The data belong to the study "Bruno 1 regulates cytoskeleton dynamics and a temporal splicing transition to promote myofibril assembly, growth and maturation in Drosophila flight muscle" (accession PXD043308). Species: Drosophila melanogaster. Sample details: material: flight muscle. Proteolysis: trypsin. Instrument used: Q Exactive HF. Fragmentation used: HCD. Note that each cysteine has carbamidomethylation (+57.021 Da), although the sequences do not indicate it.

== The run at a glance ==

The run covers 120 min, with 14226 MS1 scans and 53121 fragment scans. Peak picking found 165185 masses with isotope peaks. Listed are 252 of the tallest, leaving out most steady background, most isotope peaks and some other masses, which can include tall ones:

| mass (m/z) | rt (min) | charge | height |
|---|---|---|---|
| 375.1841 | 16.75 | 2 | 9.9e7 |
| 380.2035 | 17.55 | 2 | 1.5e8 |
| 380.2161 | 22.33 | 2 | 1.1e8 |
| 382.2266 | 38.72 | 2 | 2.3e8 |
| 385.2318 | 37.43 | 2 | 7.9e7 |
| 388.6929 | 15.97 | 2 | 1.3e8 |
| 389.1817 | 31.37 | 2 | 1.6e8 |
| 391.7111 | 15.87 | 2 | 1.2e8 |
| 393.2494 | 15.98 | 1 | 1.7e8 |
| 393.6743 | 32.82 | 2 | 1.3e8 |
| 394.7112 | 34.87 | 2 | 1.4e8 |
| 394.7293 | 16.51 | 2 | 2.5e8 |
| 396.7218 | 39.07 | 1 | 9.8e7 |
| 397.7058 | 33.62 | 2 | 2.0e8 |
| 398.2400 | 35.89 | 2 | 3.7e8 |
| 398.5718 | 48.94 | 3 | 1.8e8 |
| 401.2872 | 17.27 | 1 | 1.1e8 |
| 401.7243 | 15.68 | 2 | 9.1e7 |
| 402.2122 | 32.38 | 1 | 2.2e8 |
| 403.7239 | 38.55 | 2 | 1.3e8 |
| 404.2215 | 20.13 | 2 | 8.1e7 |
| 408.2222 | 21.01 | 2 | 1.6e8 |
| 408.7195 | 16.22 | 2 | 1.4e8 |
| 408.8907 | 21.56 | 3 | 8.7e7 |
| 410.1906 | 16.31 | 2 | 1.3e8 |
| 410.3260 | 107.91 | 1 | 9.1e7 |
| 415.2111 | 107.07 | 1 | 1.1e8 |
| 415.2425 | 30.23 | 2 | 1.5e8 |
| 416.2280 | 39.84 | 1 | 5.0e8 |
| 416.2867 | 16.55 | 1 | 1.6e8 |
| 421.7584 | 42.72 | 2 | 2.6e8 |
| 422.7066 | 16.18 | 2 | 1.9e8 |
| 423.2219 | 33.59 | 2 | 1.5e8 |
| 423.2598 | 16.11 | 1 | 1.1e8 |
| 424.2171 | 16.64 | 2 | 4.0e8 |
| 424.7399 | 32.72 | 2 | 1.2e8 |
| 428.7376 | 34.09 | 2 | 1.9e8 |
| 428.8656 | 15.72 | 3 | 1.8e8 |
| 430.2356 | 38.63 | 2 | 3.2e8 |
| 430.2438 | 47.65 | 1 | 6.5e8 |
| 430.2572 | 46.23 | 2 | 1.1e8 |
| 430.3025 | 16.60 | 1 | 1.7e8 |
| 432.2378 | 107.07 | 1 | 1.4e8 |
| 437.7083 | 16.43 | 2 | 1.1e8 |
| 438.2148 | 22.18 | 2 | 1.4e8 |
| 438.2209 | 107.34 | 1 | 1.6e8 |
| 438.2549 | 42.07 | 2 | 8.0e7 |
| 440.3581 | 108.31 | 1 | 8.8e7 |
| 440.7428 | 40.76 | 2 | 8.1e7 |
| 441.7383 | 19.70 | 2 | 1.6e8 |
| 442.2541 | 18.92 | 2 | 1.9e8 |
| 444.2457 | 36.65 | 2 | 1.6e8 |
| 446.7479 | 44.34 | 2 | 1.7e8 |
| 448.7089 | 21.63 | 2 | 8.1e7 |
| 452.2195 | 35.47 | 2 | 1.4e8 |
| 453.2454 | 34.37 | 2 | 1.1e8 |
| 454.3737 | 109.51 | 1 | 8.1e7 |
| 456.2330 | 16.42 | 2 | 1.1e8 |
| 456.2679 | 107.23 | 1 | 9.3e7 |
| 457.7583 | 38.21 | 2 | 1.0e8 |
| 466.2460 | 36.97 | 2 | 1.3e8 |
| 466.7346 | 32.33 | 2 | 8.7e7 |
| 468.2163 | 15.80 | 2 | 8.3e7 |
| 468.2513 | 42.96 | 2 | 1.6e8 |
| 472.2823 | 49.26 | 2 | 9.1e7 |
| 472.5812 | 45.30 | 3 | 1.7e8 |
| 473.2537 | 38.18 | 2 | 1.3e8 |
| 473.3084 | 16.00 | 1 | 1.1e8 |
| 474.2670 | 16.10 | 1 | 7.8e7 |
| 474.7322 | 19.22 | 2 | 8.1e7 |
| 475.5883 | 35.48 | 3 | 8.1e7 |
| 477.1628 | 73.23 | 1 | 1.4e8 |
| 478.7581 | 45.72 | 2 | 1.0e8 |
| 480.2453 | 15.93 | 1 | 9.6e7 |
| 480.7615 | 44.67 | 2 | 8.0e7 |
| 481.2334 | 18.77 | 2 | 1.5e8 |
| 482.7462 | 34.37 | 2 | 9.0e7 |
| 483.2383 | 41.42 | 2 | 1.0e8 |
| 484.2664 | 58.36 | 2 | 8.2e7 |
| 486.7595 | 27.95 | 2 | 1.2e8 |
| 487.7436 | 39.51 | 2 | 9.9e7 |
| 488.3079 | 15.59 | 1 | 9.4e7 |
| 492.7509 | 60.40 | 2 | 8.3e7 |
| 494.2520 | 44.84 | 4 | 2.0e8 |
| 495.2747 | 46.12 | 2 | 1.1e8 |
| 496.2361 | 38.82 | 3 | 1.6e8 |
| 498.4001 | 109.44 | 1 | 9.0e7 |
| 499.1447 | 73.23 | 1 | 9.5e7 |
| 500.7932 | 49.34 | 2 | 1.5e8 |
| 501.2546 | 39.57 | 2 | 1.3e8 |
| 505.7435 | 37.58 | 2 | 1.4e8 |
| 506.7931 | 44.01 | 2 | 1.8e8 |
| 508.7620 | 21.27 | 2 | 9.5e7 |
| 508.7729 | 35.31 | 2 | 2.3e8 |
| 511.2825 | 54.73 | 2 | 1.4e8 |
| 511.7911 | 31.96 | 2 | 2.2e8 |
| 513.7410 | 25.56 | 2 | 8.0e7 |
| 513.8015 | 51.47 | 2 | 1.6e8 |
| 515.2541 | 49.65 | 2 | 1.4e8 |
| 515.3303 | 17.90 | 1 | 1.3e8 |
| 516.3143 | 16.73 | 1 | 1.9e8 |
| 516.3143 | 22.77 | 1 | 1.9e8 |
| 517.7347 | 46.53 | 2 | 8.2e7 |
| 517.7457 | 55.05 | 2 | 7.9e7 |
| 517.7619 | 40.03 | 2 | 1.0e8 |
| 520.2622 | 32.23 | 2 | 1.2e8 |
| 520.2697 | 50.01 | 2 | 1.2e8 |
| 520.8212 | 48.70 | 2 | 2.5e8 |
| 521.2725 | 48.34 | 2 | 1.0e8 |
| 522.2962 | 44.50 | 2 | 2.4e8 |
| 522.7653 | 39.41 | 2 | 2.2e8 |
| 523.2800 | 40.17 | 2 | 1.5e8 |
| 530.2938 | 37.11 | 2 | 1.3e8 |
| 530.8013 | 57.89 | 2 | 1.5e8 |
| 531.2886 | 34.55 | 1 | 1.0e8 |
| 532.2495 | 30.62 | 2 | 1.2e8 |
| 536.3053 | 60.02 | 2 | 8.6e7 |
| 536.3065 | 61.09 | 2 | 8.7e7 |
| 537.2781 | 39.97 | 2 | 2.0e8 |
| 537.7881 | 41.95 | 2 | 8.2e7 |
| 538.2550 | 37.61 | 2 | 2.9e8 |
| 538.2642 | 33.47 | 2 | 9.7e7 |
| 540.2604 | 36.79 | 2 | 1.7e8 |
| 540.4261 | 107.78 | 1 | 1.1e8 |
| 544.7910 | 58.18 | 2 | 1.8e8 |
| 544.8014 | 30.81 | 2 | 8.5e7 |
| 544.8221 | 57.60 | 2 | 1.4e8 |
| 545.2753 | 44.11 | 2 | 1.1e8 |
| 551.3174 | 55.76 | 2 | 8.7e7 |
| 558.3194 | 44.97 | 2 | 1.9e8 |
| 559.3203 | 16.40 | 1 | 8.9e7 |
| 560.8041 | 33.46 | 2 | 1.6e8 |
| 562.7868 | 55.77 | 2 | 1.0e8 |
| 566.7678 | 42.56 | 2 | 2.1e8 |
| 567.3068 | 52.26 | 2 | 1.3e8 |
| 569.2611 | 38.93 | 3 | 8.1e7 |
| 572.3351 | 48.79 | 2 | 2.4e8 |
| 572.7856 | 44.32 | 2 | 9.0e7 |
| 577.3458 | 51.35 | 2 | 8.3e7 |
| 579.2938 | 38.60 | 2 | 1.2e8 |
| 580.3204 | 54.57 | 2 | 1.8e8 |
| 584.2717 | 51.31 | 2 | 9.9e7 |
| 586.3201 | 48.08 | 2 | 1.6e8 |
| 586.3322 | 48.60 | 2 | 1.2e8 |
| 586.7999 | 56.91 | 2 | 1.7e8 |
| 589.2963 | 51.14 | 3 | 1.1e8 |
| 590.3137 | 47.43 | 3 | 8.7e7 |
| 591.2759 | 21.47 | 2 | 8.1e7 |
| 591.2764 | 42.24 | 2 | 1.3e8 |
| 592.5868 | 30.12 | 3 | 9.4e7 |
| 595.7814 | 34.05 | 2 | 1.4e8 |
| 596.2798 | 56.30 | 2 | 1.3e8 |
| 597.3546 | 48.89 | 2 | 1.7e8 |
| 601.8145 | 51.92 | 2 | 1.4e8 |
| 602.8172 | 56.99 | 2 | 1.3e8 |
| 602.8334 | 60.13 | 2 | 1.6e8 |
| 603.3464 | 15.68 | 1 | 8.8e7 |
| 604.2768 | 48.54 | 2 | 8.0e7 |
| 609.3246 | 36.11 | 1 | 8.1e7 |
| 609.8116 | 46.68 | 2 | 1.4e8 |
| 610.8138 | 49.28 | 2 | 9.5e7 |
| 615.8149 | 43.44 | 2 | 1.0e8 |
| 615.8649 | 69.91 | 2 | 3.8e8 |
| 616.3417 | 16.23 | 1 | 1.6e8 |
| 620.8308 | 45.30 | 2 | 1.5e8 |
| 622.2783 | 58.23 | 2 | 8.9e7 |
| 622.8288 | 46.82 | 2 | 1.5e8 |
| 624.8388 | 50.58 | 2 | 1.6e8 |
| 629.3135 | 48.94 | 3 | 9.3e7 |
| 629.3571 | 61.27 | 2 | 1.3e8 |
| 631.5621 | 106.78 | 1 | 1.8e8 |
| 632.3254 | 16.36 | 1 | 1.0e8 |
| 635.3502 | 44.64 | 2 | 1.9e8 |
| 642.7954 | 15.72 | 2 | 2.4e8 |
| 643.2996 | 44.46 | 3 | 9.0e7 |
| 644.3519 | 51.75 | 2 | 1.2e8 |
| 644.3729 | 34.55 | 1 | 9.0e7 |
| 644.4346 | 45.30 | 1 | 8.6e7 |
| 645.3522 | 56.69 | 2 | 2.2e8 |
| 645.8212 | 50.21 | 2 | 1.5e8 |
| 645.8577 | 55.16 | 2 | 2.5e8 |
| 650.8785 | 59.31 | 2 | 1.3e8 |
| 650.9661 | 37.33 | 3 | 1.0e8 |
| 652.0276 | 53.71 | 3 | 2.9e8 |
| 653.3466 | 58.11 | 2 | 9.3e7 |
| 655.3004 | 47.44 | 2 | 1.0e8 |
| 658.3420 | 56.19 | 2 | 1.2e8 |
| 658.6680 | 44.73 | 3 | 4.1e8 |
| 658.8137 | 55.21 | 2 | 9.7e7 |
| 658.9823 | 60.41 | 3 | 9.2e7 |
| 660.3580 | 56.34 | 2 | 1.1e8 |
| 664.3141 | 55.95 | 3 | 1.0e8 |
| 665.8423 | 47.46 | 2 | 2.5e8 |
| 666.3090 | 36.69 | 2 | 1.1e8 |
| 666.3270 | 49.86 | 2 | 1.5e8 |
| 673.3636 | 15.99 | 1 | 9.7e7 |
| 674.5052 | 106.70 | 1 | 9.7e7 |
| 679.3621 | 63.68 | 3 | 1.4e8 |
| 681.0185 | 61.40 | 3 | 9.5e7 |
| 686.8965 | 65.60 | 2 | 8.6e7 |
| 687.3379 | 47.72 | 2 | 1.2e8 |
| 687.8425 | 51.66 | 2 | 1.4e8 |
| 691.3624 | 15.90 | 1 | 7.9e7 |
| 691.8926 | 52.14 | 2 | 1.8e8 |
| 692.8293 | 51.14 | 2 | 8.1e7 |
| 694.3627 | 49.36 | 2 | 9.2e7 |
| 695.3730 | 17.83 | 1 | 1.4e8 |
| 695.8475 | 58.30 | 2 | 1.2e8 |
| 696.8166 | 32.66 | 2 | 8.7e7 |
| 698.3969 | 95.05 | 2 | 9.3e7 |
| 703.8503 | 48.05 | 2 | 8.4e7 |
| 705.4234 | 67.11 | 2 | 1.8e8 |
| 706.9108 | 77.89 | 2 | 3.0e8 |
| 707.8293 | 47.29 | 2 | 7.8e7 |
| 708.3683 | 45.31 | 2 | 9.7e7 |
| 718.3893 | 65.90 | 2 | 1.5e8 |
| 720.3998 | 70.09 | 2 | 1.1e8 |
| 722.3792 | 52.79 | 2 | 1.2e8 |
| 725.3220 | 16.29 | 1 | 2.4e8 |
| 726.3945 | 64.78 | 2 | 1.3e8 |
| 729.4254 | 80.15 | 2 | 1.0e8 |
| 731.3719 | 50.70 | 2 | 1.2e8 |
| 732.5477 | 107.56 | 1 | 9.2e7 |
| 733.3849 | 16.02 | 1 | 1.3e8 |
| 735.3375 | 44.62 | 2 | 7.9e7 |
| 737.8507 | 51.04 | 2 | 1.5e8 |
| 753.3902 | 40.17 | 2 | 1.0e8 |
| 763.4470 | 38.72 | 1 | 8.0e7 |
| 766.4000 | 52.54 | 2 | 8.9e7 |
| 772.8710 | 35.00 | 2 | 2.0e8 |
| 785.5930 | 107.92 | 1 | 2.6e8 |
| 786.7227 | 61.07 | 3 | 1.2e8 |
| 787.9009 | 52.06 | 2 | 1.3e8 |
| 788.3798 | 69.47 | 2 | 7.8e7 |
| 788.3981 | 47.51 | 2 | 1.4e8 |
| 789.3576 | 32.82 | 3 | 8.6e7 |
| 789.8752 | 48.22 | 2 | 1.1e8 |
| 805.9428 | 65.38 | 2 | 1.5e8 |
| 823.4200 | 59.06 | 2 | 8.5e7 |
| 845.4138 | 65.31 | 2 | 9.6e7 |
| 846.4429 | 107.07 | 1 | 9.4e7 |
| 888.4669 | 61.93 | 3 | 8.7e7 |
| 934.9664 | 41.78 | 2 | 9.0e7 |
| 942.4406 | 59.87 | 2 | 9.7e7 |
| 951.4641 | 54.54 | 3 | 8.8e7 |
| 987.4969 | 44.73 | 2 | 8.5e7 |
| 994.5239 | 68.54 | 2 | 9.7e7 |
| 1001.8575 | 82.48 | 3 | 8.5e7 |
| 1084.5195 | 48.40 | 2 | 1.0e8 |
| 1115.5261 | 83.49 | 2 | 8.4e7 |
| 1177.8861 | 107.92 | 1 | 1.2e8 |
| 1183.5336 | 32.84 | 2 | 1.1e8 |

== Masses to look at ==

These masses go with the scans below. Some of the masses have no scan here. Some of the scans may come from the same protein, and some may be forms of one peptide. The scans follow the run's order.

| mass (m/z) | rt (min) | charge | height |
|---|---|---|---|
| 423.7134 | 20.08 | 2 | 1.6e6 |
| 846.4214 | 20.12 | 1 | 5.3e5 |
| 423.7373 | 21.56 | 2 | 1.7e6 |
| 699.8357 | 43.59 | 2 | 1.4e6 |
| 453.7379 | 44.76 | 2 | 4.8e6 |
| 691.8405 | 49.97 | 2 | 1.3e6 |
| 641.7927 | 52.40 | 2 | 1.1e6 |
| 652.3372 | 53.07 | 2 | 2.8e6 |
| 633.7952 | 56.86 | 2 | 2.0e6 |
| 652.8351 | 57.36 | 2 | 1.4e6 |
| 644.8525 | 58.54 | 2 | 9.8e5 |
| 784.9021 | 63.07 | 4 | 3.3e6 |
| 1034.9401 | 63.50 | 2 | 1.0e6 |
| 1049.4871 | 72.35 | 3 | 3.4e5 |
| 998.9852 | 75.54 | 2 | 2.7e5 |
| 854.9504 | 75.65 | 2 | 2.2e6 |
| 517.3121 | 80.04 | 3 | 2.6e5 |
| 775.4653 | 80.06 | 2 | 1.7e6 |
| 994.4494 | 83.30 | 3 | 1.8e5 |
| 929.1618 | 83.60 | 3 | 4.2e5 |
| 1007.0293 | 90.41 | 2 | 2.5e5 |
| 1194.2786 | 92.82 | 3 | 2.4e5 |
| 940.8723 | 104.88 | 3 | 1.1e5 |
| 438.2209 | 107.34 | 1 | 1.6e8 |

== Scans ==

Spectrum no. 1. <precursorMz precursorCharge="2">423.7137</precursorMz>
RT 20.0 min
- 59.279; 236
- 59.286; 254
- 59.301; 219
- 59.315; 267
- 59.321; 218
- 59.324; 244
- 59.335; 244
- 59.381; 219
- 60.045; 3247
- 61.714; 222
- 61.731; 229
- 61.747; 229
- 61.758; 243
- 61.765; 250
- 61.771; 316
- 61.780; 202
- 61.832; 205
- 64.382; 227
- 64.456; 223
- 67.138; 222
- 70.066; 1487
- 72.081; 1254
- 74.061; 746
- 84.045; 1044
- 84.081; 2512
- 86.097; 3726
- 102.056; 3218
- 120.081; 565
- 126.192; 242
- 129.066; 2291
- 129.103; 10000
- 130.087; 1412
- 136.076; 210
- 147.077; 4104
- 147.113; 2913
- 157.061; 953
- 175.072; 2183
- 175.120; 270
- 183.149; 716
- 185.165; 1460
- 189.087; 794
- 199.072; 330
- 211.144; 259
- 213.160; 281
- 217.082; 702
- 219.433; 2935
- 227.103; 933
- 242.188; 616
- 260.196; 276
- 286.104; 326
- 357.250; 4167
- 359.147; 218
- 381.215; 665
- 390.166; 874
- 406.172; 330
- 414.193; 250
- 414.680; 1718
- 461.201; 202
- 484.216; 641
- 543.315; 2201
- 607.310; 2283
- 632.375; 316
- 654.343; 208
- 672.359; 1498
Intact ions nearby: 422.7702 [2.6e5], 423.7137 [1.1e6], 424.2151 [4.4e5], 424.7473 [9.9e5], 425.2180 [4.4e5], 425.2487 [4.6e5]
Best hit: SSEGEPLK - secure, 99%
Protein: RH59033p (Marc, Q8SXE5)
Assigned peaks:
- 147.113: y1
- 260.196: y2
- 357.250: y3
- 543.315: y5
- 672.359: y6
- 175.072: b2
- 129.103: y1-H2O
- 130.087: y1-NH3
- 242.188: y2-H2O
- 654.343: y6-H2O
- 157.061: b2-H2O
- 286.104: b3-H2O
- 60.045: a1
- 147.077: a2
- 70.066: imm P
- 84.045: imm E-H2O
- 84.081: imm K-NH3
- 86.097: imm L/I
- 102.056: imm E

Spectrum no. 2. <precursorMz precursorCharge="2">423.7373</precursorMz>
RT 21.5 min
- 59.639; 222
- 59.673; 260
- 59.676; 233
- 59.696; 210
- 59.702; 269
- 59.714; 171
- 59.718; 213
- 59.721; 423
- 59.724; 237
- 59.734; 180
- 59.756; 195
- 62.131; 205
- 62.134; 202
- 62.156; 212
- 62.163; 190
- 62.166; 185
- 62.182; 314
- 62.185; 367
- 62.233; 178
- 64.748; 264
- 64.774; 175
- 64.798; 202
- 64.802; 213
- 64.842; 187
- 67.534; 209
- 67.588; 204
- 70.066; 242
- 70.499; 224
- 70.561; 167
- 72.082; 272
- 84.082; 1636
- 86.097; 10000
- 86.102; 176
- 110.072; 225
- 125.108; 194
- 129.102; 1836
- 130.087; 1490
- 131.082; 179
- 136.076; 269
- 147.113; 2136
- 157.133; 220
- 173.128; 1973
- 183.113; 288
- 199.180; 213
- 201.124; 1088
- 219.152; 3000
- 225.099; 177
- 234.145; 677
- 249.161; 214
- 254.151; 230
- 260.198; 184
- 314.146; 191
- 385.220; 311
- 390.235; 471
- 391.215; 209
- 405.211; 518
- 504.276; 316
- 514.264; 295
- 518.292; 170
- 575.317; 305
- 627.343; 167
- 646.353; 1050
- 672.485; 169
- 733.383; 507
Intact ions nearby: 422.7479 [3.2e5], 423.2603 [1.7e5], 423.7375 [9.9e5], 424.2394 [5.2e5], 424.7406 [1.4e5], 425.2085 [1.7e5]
Best hit: LSAANGVSK - secure, 99%
Protein: Phosphoglucomutase 1 (Pgm1, Q9VUY9)
Assigned peaks:
- 147.113: y1
- 234.145: y2
- 390.235: y4
- 504.276: y5
- 575.317: y6
- 646.353: y7
- 733.383: y8
- 201.124: b2
- 514.264: b6
- 129.102: y1-H2O
- 130.087: y1-NH3
- 183.113: b2-H2O
- 254.151: b3-H2O
- 173.128: a2
- 314.146: int. AANG
- 72.082: imm V
- 84.082: imm K-NH3
- 86.097: imm L/I

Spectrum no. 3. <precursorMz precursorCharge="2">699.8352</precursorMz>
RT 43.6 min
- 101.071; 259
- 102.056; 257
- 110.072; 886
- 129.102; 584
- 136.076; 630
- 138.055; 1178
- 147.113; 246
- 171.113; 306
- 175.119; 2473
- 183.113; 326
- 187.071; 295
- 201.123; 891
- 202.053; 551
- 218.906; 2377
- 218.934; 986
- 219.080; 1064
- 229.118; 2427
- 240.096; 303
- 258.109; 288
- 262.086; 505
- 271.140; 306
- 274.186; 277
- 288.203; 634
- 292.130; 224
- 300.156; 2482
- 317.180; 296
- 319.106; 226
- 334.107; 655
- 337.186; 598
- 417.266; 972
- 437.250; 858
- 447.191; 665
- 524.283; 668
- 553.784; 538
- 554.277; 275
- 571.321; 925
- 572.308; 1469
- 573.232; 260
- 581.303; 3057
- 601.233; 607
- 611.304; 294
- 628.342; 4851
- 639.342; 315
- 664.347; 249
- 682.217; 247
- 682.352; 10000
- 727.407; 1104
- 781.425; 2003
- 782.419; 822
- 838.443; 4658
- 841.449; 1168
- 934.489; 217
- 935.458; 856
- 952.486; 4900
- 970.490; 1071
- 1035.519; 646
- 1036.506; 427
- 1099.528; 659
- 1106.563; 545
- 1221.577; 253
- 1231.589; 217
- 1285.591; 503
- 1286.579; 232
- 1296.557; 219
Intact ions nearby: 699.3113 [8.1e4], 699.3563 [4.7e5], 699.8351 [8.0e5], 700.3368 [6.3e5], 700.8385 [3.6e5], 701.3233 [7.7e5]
Best hit: IDAM(ox)NGVTGSYVR - secure, 99%
Protein: Phosphoglucomutase 1 (Pgm1, Q9VUY9)
Assigned peaks:
- 175.119: y1
- 274.186: y2
- 437.250: y3
- 524.283: y4
- 581.303: y5
- 682.352: y6
- 781.425: y7
- 838.443: y8
- 952.486: y9
- 1099.528: y10
- 1285.591: y12
- 229.118: b2
- 300.156: b3
- 447.191: b4
- 664.347: y6-H2O
- 935.458: y9-NH3
- 1035.519: y10-CH4SO
- 1106.563: y11-CH4SO
- 601.233: b6-NH3
- 201.123: a2
- 187.071: int. DA
- 219.080: int. AM(ox)
- 262.086: int. M(ox)N
- 271.140: int. NGV
- 319.106: int. M(ox)NG
- 334.107: int. DAM(ox)
- 136.076: imm Y

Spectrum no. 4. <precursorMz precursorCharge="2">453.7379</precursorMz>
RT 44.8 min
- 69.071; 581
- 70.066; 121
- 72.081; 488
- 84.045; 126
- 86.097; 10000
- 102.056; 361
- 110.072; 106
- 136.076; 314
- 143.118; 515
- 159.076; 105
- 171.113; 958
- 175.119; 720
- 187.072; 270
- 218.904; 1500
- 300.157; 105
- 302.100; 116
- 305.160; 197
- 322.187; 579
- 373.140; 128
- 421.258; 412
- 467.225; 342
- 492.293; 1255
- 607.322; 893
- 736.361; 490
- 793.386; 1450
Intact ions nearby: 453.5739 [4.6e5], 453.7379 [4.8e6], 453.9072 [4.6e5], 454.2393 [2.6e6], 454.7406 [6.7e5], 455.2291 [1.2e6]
Best hit: IGEDAVFR - secure, 99%
Protein: RH59033p (Marc, Q8SXE5)
Assigned peaks:
- 175.119: y1
- 322.187: y2
- 421.258: y3
- 492.293: y4
- 607.322: y5
- 736.361: y6
- 793.386: y7
- 171.113: b2
- 300.157: b3
- 305.160: y2-NH3
- 143.118: a2
- 159.076: int. GE-CO
- 187.072: int. GE
- 302.100: int. GED
- 72.081: imm V
- 84.045: imm E-H2O
- 86.097: imm L/I
- 102.056: imm E

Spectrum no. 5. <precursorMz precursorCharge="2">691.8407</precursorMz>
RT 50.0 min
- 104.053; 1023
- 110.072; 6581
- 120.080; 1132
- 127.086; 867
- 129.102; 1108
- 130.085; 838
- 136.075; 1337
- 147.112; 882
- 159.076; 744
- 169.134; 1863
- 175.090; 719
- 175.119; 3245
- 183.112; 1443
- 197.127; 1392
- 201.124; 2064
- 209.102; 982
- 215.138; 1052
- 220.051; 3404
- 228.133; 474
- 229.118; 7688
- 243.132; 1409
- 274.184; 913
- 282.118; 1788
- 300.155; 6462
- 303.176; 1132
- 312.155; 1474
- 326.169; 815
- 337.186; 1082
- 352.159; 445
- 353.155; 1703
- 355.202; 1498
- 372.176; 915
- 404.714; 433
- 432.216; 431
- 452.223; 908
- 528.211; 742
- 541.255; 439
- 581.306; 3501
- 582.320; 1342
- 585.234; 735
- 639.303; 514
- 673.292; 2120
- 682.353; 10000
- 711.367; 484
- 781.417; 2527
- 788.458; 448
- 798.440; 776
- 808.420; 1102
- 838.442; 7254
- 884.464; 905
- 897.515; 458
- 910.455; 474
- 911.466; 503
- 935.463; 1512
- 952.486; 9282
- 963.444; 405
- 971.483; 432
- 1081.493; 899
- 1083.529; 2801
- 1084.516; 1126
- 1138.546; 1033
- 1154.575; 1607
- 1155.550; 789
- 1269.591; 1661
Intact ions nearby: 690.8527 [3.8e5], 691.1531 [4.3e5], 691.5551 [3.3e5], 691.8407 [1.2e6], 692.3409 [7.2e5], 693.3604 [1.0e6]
Against scan 3, this peptide measures about 15.99 Da lighter. Shared peaks include that scan's b3, y1, y2, y5, y6, y7, y8 and y9. Shifted by that mass: scan 3's y10 to 1083.529, y12 to 1269.591.
Best hit: IDAMNGVTGSYVR - secure, 99%
Protein: Phosphoglucomutase 1 (Pgm1, Q9VUY9)
Assigned peaks:
- 175.119: y1
- 274.184: y2
- 581.306: y5
- 682.353: y6
- 781.417: y7
- 838.442: y8
- 952.486: y9
- 1083.529: y10
- 1269.591: y12
- 229.118: b2
- 300.155: b3
- 935.463: y9-NH3
- 528.211: b5-NH3
- 585.234: b6-NH3
- 201.124: a2
- 159.076: int. TG
- 104.053: imm M
- 136.075: imm Y

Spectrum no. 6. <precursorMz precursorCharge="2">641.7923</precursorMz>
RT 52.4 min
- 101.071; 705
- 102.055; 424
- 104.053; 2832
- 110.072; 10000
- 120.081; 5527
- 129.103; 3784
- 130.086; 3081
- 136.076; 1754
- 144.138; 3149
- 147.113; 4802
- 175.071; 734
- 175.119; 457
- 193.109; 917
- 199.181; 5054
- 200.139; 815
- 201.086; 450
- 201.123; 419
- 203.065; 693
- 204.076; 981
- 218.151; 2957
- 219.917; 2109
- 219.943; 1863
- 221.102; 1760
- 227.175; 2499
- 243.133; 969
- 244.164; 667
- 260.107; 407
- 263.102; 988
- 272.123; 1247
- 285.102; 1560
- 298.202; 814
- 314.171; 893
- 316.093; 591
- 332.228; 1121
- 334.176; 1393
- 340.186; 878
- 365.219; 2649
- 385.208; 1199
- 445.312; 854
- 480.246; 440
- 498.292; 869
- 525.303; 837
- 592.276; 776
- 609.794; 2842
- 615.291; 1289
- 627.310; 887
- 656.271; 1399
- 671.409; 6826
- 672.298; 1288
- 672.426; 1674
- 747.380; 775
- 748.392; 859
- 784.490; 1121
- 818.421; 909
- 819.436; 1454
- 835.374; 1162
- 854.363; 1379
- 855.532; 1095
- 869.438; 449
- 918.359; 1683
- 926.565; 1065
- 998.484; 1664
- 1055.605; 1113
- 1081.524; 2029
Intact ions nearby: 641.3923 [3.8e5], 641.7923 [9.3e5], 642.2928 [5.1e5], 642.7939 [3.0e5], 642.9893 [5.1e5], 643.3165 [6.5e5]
Best hit: HM(ox)EEIFDFAK - secure, 99%
Protein: Phosphoglucomutase 1 (Pgm1, Q9VUY9)
Assigned peaks:
- 147.113: y1
- 218.151: y2
- 365.219: y3
- 480.246: y4
- 627.310: y5
- 869.438: y7
- 998.484: y8
- 285.102: b2
- 656.271: b5
- 918.359: b7
- 129.103: y1-H2O
- 130.086: y1-NH3
- 200.139: y2-H2O
- 201.123: y2-NH3
- 1081.524: y9-CH4SO
- 221.102: b2-CH4SO
- 592.276: b5-CH4SO
- 854.363: b7-CH4SO
- 609.794: precursor-CH4SO 2+
- 102.055: imm E
- 104.053: imm M
- 110.072: imm H
- 120.081: imm F

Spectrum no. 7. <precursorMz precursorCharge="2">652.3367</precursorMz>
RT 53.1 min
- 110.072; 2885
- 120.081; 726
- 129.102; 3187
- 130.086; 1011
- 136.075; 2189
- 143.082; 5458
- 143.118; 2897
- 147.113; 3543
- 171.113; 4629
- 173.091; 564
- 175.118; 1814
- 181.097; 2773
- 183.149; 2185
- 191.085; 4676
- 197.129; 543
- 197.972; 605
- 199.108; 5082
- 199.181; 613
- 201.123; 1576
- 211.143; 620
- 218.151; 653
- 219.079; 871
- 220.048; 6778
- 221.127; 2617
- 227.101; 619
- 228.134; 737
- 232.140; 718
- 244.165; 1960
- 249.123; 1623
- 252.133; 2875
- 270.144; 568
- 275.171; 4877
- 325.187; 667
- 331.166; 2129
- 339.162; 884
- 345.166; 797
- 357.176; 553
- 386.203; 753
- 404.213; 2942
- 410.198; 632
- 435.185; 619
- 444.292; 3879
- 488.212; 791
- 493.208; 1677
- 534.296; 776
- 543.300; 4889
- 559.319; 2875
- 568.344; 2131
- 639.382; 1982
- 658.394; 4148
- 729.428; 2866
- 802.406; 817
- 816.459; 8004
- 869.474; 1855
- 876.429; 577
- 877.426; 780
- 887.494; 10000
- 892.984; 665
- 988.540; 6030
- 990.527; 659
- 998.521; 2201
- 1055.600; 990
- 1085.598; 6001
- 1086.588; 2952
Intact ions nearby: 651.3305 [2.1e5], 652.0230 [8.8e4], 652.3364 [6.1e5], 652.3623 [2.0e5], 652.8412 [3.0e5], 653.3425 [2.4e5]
Best hit: SMPTASAVDLVGR - secure, 99%
Protein: Phosphoglucomutase 1 (Pgm1, Q9VUY9)
Assigned peaks:
- 175.118: y1
- 232.140: y2
- 444.292: y4
- 559.319: y5
- 658.394: y6
- 729.428: y7
- 816.459: y8
- 887.494: y9
- 988.540: y10
- 1085.598: y11
- 543.300: y11 2+
- 219.079: b2
- 488.212: b5
- 869.474: y9-H2O
- 534.296: y11-H2O 2+
- 191.085: a2
- 143.118: int. AV-CO
- 171.113: int. AV
- 173.091: int. TA
- 181.097: int. PT-H2O
- 199.108: int. PT
- 252.133: int. PTA-H2O
- 270.144: int. PTA
- 357.176: int. PTAS

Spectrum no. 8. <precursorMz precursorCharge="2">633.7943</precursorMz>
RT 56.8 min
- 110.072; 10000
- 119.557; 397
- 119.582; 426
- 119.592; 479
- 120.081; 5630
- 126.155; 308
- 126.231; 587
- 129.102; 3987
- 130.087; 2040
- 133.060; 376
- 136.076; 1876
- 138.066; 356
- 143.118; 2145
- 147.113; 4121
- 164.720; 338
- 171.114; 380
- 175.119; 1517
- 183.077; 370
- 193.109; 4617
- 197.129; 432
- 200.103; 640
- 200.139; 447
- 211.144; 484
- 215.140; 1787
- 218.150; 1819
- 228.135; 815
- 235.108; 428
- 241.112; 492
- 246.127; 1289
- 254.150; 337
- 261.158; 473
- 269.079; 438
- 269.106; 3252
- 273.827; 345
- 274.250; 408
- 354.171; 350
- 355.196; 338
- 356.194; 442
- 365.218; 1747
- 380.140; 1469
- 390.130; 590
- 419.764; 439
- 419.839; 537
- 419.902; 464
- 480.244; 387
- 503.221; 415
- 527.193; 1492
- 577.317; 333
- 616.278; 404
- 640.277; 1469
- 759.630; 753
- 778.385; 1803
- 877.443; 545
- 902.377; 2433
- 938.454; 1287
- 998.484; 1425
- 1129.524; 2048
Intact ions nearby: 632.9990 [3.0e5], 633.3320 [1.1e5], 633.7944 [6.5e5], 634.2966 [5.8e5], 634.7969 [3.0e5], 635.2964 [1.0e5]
Against scan 6, this peptide measures about 16.00 Da lighter. The peaks in common include scan 6's y1, y2, y3, y4 and y8. Shifted by that mass: that scan's b2 to 269.106, b5 to 640.277, b7 to 902.377.
Best hit: HMEEIFDFAK - secure, 99%
Protein: Phosphoglucomutase 1 (Pgm1, Q9VUY9)
Assigned peaks:
- 147.113: y1
- 218.150: y2
- 365.218: y3
- 480.244: y4
- 998.484: y8
- 1129.524: y9
- 269.106: b2
- 527.193: b4
- 640.277: b5
- 902.377: b7
- 129.102: y1-H2O
- 130.087: y1-NH3
- 200.139: y2-H2O
- 380.140: b3-H2O
- 241.112: a2
- 261.158: int. IF
- 390.130: int. MEE
- 503.221: int. MEEI
- 110.072: imm H
- 120.081: imm F

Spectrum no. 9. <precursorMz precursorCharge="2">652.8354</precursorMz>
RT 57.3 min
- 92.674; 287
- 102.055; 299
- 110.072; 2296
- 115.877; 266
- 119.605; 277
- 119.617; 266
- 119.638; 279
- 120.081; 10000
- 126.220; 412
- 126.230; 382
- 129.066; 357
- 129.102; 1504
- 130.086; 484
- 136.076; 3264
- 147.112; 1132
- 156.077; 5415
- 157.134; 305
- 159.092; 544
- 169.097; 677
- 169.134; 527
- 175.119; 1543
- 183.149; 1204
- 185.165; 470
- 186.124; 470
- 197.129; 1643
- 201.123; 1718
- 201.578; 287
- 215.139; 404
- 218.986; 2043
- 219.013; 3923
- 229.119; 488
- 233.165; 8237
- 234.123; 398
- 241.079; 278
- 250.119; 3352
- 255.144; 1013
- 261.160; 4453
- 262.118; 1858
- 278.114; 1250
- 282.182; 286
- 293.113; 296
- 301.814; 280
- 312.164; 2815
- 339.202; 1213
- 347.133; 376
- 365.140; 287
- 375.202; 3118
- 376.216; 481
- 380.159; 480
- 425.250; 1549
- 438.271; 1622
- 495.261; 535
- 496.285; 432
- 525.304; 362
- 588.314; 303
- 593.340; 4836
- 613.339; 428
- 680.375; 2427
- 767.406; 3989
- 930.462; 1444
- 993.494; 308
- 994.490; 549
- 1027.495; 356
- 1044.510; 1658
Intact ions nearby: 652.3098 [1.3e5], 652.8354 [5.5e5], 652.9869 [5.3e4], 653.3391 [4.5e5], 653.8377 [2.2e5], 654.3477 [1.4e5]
Best hit: LFNYSSPALGVH - secure, 99%
Protein: RH59033p (Marc, Q8SXE5)
Assigned peaks:
- 156.077: y1
- 255.144: y2
- 312.164: y3
- 425.250: y4
- 496.285: y5
- 593.340: y6
- 680.375: y7
- 767.406: y8
- 930.462: y9
- 1044.510: y10
- 261.160: b2
- 375.202: b3
- 993.494: b9
- 1027.495: y10-NH3
- 233.165: a2
- 169.097: int. PA
- 234.123: int. FN-CO
- 250.119: int. NY-CO
- 262.118: int. FN
- 278.114: int. NY
- 282.182: int. PAL
- 339.202: int. PALG
- 438.271: int. PALGV
- 110.072: imm H
- 120.081: imm F
- 136.076: imm Y

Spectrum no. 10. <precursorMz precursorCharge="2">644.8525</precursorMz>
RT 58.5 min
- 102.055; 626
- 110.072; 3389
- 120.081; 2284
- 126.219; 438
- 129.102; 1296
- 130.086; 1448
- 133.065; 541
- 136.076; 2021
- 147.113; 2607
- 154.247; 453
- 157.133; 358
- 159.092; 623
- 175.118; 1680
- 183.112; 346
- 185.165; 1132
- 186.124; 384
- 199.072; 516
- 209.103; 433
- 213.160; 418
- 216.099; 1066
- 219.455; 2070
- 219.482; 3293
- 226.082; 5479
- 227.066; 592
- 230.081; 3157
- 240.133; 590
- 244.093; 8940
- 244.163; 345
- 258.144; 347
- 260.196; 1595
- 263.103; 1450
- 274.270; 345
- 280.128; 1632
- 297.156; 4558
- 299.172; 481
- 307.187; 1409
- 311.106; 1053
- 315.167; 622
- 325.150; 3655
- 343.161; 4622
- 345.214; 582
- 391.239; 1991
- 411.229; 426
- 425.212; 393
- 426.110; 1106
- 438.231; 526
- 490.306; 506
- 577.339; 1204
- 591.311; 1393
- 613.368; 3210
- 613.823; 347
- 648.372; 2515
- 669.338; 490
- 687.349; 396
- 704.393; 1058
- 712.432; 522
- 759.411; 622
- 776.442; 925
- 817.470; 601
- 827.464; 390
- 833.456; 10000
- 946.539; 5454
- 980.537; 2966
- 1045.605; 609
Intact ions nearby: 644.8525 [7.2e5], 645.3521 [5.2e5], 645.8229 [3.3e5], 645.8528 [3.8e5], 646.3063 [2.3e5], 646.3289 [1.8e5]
Best hit: ENVLGQASVMLK - secure, 99%
Protein: Phosphoglucomutase 1 (Pgm1, Q9VUY9)
Assigned peaks:
- 147.113: y1
- 260.196: y2
- 391.239: y3
- 490.306: y4
- 577.339: y5
- 648.372: y6
- 776.442: y7
- 833.456: y8
- 946.539: y9
- 1045.605: y10
- 244.093: b2
- 343.161: b3
- 129.102: y1-H2O
- 130.086: y1-NH3
- 759.411: y7-NH3
- 226.082: b2-H2O
- 227.066: b2-NH3
- 325.150: b3-H2O
- 438.231: b4-H2O
- 102.055: a1
- 216.099: a2
- 315.167: a3
- 185.165: int. VL-CO
- 213.160: int. VL
- 240.133: int. ASV-H2O
- 258.144: int. ASV
- 299.172: int. LGQ

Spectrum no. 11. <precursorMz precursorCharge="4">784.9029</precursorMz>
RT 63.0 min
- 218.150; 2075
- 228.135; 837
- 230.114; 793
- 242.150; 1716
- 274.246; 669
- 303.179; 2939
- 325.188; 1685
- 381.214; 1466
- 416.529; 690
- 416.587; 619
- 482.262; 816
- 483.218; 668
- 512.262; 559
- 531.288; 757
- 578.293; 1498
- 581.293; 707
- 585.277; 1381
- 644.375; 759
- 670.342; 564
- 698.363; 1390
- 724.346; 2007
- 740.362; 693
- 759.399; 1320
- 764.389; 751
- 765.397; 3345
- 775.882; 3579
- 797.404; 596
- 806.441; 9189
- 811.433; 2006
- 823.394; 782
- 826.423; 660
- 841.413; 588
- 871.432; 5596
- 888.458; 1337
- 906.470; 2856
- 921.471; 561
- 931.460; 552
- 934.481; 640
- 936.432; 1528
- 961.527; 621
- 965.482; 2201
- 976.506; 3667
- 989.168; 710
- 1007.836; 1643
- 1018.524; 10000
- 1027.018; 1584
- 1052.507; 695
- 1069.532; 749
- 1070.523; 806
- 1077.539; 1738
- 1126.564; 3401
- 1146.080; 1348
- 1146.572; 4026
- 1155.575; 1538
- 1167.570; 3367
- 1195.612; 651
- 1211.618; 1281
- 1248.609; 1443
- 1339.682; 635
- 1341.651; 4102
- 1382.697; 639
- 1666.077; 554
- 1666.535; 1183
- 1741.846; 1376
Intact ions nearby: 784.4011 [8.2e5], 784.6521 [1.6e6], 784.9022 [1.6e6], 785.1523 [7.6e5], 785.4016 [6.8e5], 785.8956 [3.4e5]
Best hit: LGATESSVVHTTPLPDFGGLHPDPNLTYAK via the M+2 peak - secure, 99%
Protein: Phosphoglucomutase 1 (Pgm1, Q9VUY9)
Assigned peaks:
- 218.150: y2
- 381.214: y3
- 482.262: y4
- 806.441: y7
- 921.471: y8
- 1018.524: y9
- 1155.575: y10
- 578.293: y10 2+
- 1382.697: y13
- 765.397: y14 2+
- 1741.846: y16
- 871.432: y16 2+
- 581.293: y16 3+
- 976.506: y18 2+
- 1027.018: y19 2+
- 1077.539: y20 2+
- 1146.080: y21 2+
- 764.389: y21 3+
- 1195.612: y22 2+
- 797.404: y22 3+
- 888.458: y25 3+
- 931.460: y26 3+
- 1007.836: y29 3+
- 242.150: b3
- 325.188: b4-H2O
- 826.423: b9-H2O
- 228.135: int. NL
- 230.114: int. GAT
- 1146.572: y21 2+ iso1

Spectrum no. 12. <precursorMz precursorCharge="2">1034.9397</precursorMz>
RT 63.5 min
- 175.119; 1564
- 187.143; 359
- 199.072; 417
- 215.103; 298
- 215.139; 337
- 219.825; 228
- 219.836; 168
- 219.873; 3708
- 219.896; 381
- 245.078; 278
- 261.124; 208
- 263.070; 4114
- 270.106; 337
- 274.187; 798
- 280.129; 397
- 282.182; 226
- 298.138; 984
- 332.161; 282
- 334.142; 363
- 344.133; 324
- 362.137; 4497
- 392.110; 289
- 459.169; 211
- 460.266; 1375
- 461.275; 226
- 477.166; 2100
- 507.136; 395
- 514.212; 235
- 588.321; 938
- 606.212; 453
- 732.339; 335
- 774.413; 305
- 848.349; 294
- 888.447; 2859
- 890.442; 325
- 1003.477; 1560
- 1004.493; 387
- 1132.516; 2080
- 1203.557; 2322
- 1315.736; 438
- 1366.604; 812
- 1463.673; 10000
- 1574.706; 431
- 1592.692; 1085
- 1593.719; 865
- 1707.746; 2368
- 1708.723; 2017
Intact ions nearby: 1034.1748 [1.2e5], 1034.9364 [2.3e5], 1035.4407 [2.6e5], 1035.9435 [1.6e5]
Best hit: M(ox)DVDEPYAEDNWQWVR - secure, 99%
Protein: RH59033p (Marc, Q8SXE5)
Assigned peaks:
- 175.119: y1
- 274.187: y2
- 460.266: y3
- 588.321: y4
- 774.413: y5
- 888.447: y6
- 1003.477: y7
- 1132.516: y8
- 1203.557: y9
- 1366.604: y10
- 1463.673: y11
- 732.339: y11 2+
- 1592.692: y12
- 1707.746: y13
- 263.070: b2
- 362.137: b3
- 477.166: b4
- 606.212: b5
- 1574.706: y12-H2O
- 199.072: b2-CH4SO
- 298.138: b3-CH4SO
- 344.133: b3-H2O
- 334.142: a3
- 215.103: int. DV
- 245.078: int. DE
- 261.124: int. PY
- 332.161: int. PYA
- 459.169: int. DVDE

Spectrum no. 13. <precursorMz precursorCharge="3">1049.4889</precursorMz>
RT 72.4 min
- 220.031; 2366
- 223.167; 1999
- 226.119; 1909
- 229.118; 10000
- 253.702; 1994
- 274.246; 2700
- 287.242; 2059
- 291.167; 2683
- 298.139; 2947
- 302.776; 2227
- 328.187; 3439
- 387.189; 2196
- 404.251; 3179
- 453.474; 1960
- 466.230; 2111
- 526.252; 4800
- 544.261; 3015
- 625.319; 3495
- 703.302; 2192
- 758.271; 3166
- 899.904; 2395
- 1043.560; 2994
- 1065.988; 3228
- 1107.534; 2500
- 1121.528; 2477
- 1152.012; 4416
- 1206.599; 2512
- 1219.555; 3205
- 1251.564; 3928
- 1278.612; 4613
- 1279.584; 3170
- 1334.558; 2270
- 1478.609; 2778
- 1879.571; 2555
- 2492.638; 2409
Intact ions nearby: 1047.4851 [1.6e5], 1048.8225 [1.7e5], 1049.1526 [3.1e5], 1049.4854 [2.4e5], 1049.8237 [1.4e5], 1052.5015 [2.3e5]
Best hit: DLVDTVAQGDYDIGAAFDGDGDRNM(ox)IIGSK via the M+2 peak - probable, 90%
Protein: Phosphoglucomutase 1 (Pgm1, Q9VUY9)
Assigned peaks:
- 291.167: y3
- 404.251: y4
- 1278.612: y12
- 1065.988: y20 2+
- 1152.012: y22 2+
- 1251.564: y24 2+
- 229.118: b2
- 328.187: b3
- 544.261: b5
- 526.252: b5-H2O
- 625.319: b6-H2O
- 387.189: int. DTVA

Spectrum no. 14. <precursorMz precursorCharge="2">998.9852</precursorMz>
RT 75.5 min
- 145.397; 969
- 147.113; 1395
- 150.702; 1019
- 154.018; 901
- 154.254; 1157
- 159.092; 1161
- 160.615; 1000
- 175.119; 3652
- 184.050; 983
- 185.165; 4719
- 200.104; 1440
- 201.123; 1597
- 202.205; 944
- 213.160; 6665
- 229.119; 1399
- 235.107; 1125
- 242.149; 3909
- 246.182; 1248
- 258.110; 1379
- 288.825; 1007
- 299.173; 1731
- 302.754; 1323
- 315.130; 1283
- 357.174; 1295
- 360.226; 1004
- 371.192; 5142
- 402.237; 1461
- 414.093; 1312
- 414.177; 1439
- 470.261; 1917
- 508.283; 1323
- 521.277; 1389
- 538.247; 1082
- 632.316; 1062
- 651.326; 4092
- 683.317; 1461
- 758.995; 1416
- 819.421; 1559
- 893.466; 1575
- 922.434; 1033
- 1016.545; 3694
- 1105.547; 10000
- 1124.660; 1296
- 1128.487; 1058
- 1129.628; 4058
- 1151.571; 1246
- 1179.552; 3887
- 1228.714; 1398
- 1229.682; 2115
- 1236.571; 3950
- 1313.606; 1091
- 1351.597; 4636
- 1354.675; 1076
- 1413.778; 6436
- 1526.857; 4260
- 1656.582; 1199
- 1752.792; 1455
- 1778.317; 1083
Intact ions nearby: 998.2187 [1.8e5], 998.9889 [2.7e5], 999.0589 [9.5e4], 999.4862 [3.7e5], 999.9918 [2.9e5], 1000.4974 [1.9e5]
Best hit: LVFSAQDMPDLELDFEK - secure, 99%
Protein: RH59033p (Marc, Q8SXE5)
Assigned peaks:
- 147.113: y1
- 538.247: y4
- 651.326: y5
- 893.466: y7
- 1105.547: y9
- 1236.571: y10
- 1351.597: y11
- 213.160: b2
- 360.226: b3
- 185.165: a2
- 315.130: int. AQD
- 683.317: int. PDLELD

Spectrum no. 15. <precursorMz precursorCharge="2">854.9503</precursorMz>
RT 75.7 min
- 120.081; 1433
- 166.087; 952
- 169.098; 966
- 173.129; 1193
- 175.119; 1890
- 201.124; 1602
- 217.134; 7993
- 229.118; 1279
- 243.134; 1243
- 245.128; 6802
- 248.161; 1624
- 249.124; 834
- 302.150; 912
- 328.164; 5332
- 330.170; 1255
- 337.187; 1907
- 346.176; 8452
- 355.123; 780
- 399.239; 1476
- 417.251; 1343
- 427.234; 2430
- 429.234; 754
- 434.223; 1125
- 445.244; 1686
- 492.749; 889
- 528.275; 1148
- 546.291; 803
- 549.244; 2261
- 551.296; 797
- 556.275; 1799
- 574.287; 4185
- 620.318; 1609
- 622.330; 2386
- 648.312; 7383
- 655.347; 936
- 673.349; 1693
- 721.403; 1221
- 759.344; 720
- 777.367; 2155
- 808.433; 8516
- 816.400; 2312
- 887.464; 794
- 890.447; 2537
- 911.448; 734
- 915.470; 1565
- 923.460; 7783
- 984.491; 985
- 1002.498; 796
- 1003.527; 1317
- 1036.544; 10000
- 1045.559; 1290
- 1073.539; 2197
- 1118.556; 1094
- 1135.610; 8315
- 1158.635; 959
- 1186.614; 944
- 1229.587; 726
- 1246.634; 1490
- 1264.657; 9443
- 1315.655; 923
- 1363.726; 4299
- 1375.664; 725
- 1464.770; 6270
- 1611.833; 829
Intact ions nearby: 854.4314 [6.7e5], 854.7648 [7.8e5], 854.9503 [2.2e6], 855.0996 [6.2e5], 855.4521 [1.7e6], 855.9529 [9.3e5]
Best hit: PFTVEVIDSVANYVR - secure, 99%
Protein: Phosphoglucomutase 1 (Pgm1, Q9VUY9)
Assigned peaks:
- 175.119: y1
- 551.296: y4
- 622.330: y5
- 721.403: y6
- 808.433: y7
- 923.460: y8
- 1036.544: y9
- 1135.610: y10
- 1264.657: y11
- 1363.726: y12
- 1464.770: y13
- 1611.833: y14
- 245.128: b2
- 346.176: b3
- 445.244: b4
- 574.287: b5
- 673.349: b6
- 1246.634: y11-H2O
- 328.164: b3-H2O
- 427.234: b4-H2O
- 556.275: b5-H2O
- 655.347: b6-H2O
- 217.134: a2
- 417.251: a4
- 546.291: a5
- 173.129: int. TV-CO
- 201.124: int. TV
- 229.118: int. VE
- 249.124: int. FT
- 429.234: int. TVEV
- 120.081: imm F

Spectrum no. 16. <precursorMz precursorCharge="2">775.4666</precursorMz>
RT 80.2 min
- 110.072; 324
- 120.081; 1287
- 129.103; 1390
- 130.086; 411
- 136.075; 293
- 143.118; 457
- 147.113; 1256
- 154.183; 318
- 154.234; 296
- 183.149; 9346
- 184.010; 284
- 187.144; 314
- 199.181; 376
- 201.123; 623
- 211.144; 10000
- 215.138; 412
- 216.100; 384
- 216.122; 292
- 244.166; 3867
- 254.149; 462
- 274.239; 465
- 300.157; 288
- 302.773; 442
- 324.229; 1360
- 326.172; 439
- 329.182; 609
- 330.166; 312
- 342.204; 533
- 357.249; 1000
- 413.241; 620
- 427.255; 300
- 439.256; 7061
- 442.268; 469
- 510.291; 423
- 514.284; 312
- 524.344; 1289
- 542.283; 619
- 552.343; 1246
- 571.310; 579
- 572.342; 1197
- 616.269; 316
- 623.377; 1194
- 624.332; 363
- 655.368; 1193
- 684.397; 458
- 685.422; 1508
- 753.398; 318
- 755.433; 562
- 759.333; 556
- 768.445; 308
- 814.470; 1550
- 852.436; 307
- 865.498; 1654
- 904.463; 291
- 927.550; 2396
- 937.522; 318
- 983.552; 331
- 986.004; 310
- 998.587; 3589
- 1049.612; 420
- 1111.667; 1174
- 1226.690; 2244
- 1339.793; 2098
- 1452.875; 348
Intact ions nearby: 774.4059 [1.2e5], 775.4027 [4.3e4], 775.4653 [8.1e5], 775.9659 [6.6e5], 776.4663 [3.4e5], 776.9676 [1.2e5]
Best hit: PLIDIALEISQLPK - secure, 99%
Protein: Phosphoglucomutase 1 (Pgm1, Q9VUY9)
Assigned peaks:
- 147.113: y1
- 244.166: y2
- 357.249: y3
- 572.342: y5
- 685.422: y6
- 814.470: y7
- 927.550: y8
- 998.587: y9
- 1111.667: y10
- 1226.690: y11
- 1339.793: y12
- 1452.875: y13
- 211.144: b2
- 324.229: b3
- 439.256: b4
- 552.343: b5
- 623.377: b6
- 865.498: b8
- 129.103: y1-H2O
- 130.086: y1-NH3
- 183.149: a2
- 524.344: a5
- 201.123: int. IS
- 216.100: int. SQ
- 300.157: int. DIA
- 329.182: int. ISQ
- 330.166: int. EIS
- 342.204: int. LID
- 413.241: int. IDIA
- 427.255: int. IALE
- 442.268: int. ISQL

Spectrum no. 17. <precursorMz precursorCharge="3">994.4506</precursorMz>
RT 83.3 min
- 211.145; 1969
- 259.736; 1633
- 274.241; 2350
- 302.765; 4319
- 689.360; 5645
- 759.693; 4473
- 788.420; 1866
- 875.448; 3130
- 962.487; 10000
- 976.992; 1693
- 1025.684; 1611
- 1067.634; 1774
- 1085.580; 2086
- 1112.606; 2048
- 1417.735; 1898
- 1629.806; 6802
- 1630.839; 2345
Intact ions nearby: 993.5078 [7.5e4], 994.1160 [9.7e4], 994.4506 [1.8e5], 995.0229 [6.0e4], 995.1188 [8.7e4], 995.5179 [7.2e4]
Best hit: QEDSGTFNDATSFMLM(ox)NLSSVADLNTR via the M+1 peak - uncertain, 40%; or QEDSGTFNDATSFM(ox)LMNLSSVADLNTR via the M+1 peak - outside chance, 15%
The doubt is over which residue is modified.
Protein: RH59033p (Marc, Q8SXE5), if the peptide is right
Assigned peaks for the first candidate:
- 689.360: y6
- 788.420: y7
- 875.448: y8
- 962.487: y9

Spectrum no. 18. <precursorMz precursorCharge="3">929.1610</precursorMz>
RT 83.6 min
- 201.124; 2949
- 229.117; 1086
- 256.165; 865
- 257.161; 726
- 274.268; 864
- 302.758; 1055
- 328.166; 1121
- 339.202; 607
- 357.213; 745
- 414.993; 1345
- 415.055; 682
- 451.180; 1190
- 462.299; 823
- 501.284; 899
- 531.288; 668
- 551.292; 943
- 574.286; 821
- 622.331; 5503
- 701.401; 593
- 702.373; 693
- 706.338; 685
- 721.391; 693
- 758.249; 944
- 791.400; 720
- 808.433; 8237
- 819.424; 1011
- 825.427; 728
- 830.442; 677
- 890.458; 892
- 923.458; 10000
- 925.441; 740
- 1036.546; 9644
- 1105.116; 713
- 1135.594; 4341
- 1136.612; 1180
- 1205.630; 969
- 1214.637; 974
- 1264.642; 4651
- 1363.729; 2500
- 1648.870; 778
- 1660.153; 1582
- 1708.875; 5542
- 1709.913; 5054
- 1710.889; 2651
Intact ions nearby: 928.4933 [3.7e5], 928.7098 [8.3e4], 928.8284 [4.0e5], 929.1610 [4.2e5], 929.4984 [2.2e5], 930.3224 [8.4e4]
Best hit: VGVTSFDIAGKPFTVEVIDSVANYVR via the M+2 peak - secure, 99%
Protein: Phosphoglucomutase 1 (Pgm1, Q9VUY9)
Assigned peaks:
- 551.292: y4
- 622.331: y5
- 721.391: y6
- 808.433: y7
- 923.458: y8
- 1036.546: y9
- 1135.594: y10
- 1264.642: y11
- 1363.729: y12
- 1708.875: y15
- 256.165: b3
- 357.213: b4
- 706.338: b7
- 819.424: b8
- 890.458: b9
- 1648.870: b16
- 257.161: y2-NH3
- 791.400: y7-NH3
- 1205.630: y22-NH3 2+
- 339.202: b4-H2O
- 702.373: b14-NH3 2+
- 201.124: int. VT
- 229.117: int. DI
- 451.180: int. TSFD
- 574.286: int. PFTVE

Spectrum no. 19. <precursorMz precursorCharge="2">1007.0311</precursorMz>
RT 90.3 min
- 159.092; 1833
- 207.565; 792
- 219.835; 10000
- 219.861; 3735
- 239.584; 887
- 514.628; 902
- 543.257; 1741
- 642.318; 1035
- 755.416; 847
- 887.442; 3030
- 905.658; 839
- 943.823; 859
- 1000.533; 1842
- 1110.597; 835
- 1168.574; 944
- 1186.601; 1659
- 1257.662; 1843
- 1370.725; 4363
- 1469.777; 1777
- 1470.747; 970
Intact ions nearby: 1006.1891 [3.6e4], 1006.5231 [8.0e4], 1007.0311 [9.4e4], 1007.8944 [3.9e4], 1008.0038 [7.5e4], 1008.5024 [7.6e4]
Best hit: DGIWAVLAWISVMQHTGK via the M+1 peak - probable, 90%
Protein: Phosphoglucomutase 1 (Pgm1, Q9VUY9)
Assigned peaks:
- 887.442: y8
- 1000.533: y9
- 1186.601: y10
- 1257.662: y11
- 1370.725: y12
- 1469.777: y13
- 543.257: b5
- 642.318: b6
- 755.416: b7
- 1168.574: y10-H2O
- 159.092: imm W

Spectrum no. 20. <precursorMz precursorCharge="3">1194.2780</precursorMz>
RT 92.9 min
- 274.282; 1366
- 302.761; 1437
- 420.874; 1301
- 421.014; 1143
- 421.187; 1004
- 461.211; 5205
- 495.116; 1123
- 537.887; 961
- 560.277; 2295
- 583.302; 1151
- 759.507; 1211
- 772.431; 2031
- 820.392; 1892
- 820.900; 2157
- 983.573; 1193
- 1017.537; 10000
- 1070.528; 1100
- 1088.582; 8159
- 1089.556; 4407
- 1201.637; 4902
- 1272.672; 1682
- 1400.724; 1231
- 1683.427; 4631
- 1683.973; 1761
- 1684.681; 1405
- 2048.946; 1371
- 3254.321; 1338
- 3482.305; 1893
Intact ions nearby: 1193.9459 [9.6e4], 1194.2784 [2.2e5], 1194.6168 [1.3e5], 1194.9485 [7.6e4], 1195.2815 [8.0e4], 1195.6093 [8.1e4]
Best hit: VFTQPNYTENFVQAILEANGAALAGSTLVVGGDGR via the M+1 peak - uncertain, 55%; or VFTQPNYTENFVQAILEAN(deam)GAALAGSTLVVGGDGR - outside chance, 5%
A deamidated peptide is hard to tell from a heavier isotope of the unmodified one.
Protein: Phosphoglucomutase 1 (Pgm1, Q9VUY9), if the peptide is right
Assigned peaks for the first candidate:
- 461.211: y5
- 560.277: y6
- 772.431: y8
- 1017.537: y11
- 1088.582: y12
- 1201.637: y13
- 1272.672: y14
- 1400.724: y16

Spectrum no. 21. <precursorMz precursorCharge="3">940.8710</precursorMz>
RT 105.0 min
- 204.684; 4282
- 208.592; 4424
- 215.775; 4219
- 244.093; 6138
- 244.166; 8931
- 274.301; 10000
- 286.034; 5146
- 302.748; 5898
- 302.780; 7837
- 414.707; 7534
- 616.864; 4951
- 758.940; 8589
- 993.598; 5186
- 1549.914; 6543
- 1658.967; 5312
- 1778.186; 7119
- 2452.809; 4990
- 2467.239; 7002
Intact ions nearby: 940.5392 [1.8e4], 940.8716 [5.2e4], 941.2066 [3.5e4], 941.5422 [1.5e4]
Best hit: ENVLGQASVMLKPLIDIALEISQLPK via the M+1 peak - outside chance, 30%
Protein: Phosphoglucomutase 1 (Pgm1, Q9VUY9), if the peptide is right
Assigned peaks:
- 244.166: y2
- 1549.914: y14
- 244.093: b2

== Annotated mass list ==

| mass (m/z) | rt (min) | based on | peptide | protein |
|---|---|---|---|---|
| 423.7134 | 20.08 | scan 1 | SSEGEPLK | Marc |
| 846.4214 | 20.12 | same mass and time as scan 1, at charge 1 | SSEGEPLK | Marc |
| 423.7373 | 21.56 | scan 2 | LSAANGVSK | Pgm1 |
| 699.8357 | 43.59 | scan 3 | IDAM(ox)NGVTGSYVR | Pgm1 |
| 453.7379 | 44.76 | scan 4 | IGEDAVFR | Marc |
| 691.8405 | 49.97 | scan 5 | IDAMNGVTGSYVR | Pgm1 |
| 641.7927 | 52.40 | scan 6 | HM(ox)EEIFDFAK | Pgm1 |
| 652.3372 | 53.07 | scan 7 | SMPTASAVDLVGR | Pgm1 |
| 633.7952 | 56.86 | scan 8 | HMEEIFDFAK | Pgm1 |
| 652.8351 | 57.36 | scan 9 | LFNYSSPALGVH | Marc |
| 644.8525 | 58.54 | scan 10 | ENVLGQASVMLK | Pgm1 |
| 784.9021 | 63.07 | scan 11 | LGATESSVVHTTPLPDFGGLHPDPNLTYAK via the M+2 peak | Pgm1 |
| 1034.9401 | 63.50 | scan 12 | M(ox)DVDEPYAEDNWQWVR | Marc |
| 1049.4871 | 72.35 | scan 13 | DLVDTVAQGDYDIGAAFDGDGDRNM(ox)IIGSK via the M+2 peak | Pgm1 |
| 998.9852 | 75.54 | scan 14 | LVFSAQDMPDLELDFEK | Marc |
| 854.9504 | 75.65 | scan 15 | PFTVEVIDSVANYVR | Pgm1 |
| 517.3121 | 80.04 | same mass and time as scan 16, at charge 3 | PLIDIALEISQLPK | Pgm1 |
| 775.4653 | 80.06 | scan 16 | PLIDIALEISQLPK | Pgm1 |
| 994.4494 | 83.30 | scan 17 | QEDSGTFNDATSFMLM(ox)NLSSVADLNTR via the M+1 peak (only a guess) | Marc, if the peptide is right |
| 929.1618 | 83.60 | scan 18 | VGVTSFDIAGKPFTVEVIDSVANYVR via the M+2 peak | Pgm1 |
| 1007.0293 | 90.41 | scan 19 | DGIWAVLAWISVMQHTGK via the M+1 peak | Pgm1 |
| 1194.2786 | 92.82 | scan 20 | VFTQPNYTENFVQAILEANGAALAGSTLVVGGDGR via the M+1 peak (uncertain) | Pgm1, if the peptide is right |
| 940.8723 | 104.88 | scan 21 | ENVLGQASVMLKPLIDIALEISQLPK via the M+1 peak (only a guess) | Pgm1, if the peptide is right |
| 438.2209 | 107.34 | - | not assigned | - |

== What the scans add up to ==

- Scans 1, 4, 9, 12 and 14: 5 peptides of RH59033p (Marc, Q8SXE5). These scans cover residues 124-140, 251-274, 295-302 and 309-320 of its 340 residues. Scan 17 may belong here too.
- Scans 2, 3, 5, 6, 7, 8, 10, 11, 13, 15, 16, 18 and 19: 11 peptides of Phosphoglucomutase 1 (Pgm1, Q9VUY9). These scans cover residues 76-84, 169-204, 222-234, 241-300, 334-346, 390-407 and 524-549 of its 560 residues. Scans 20 and 21 may belong here too.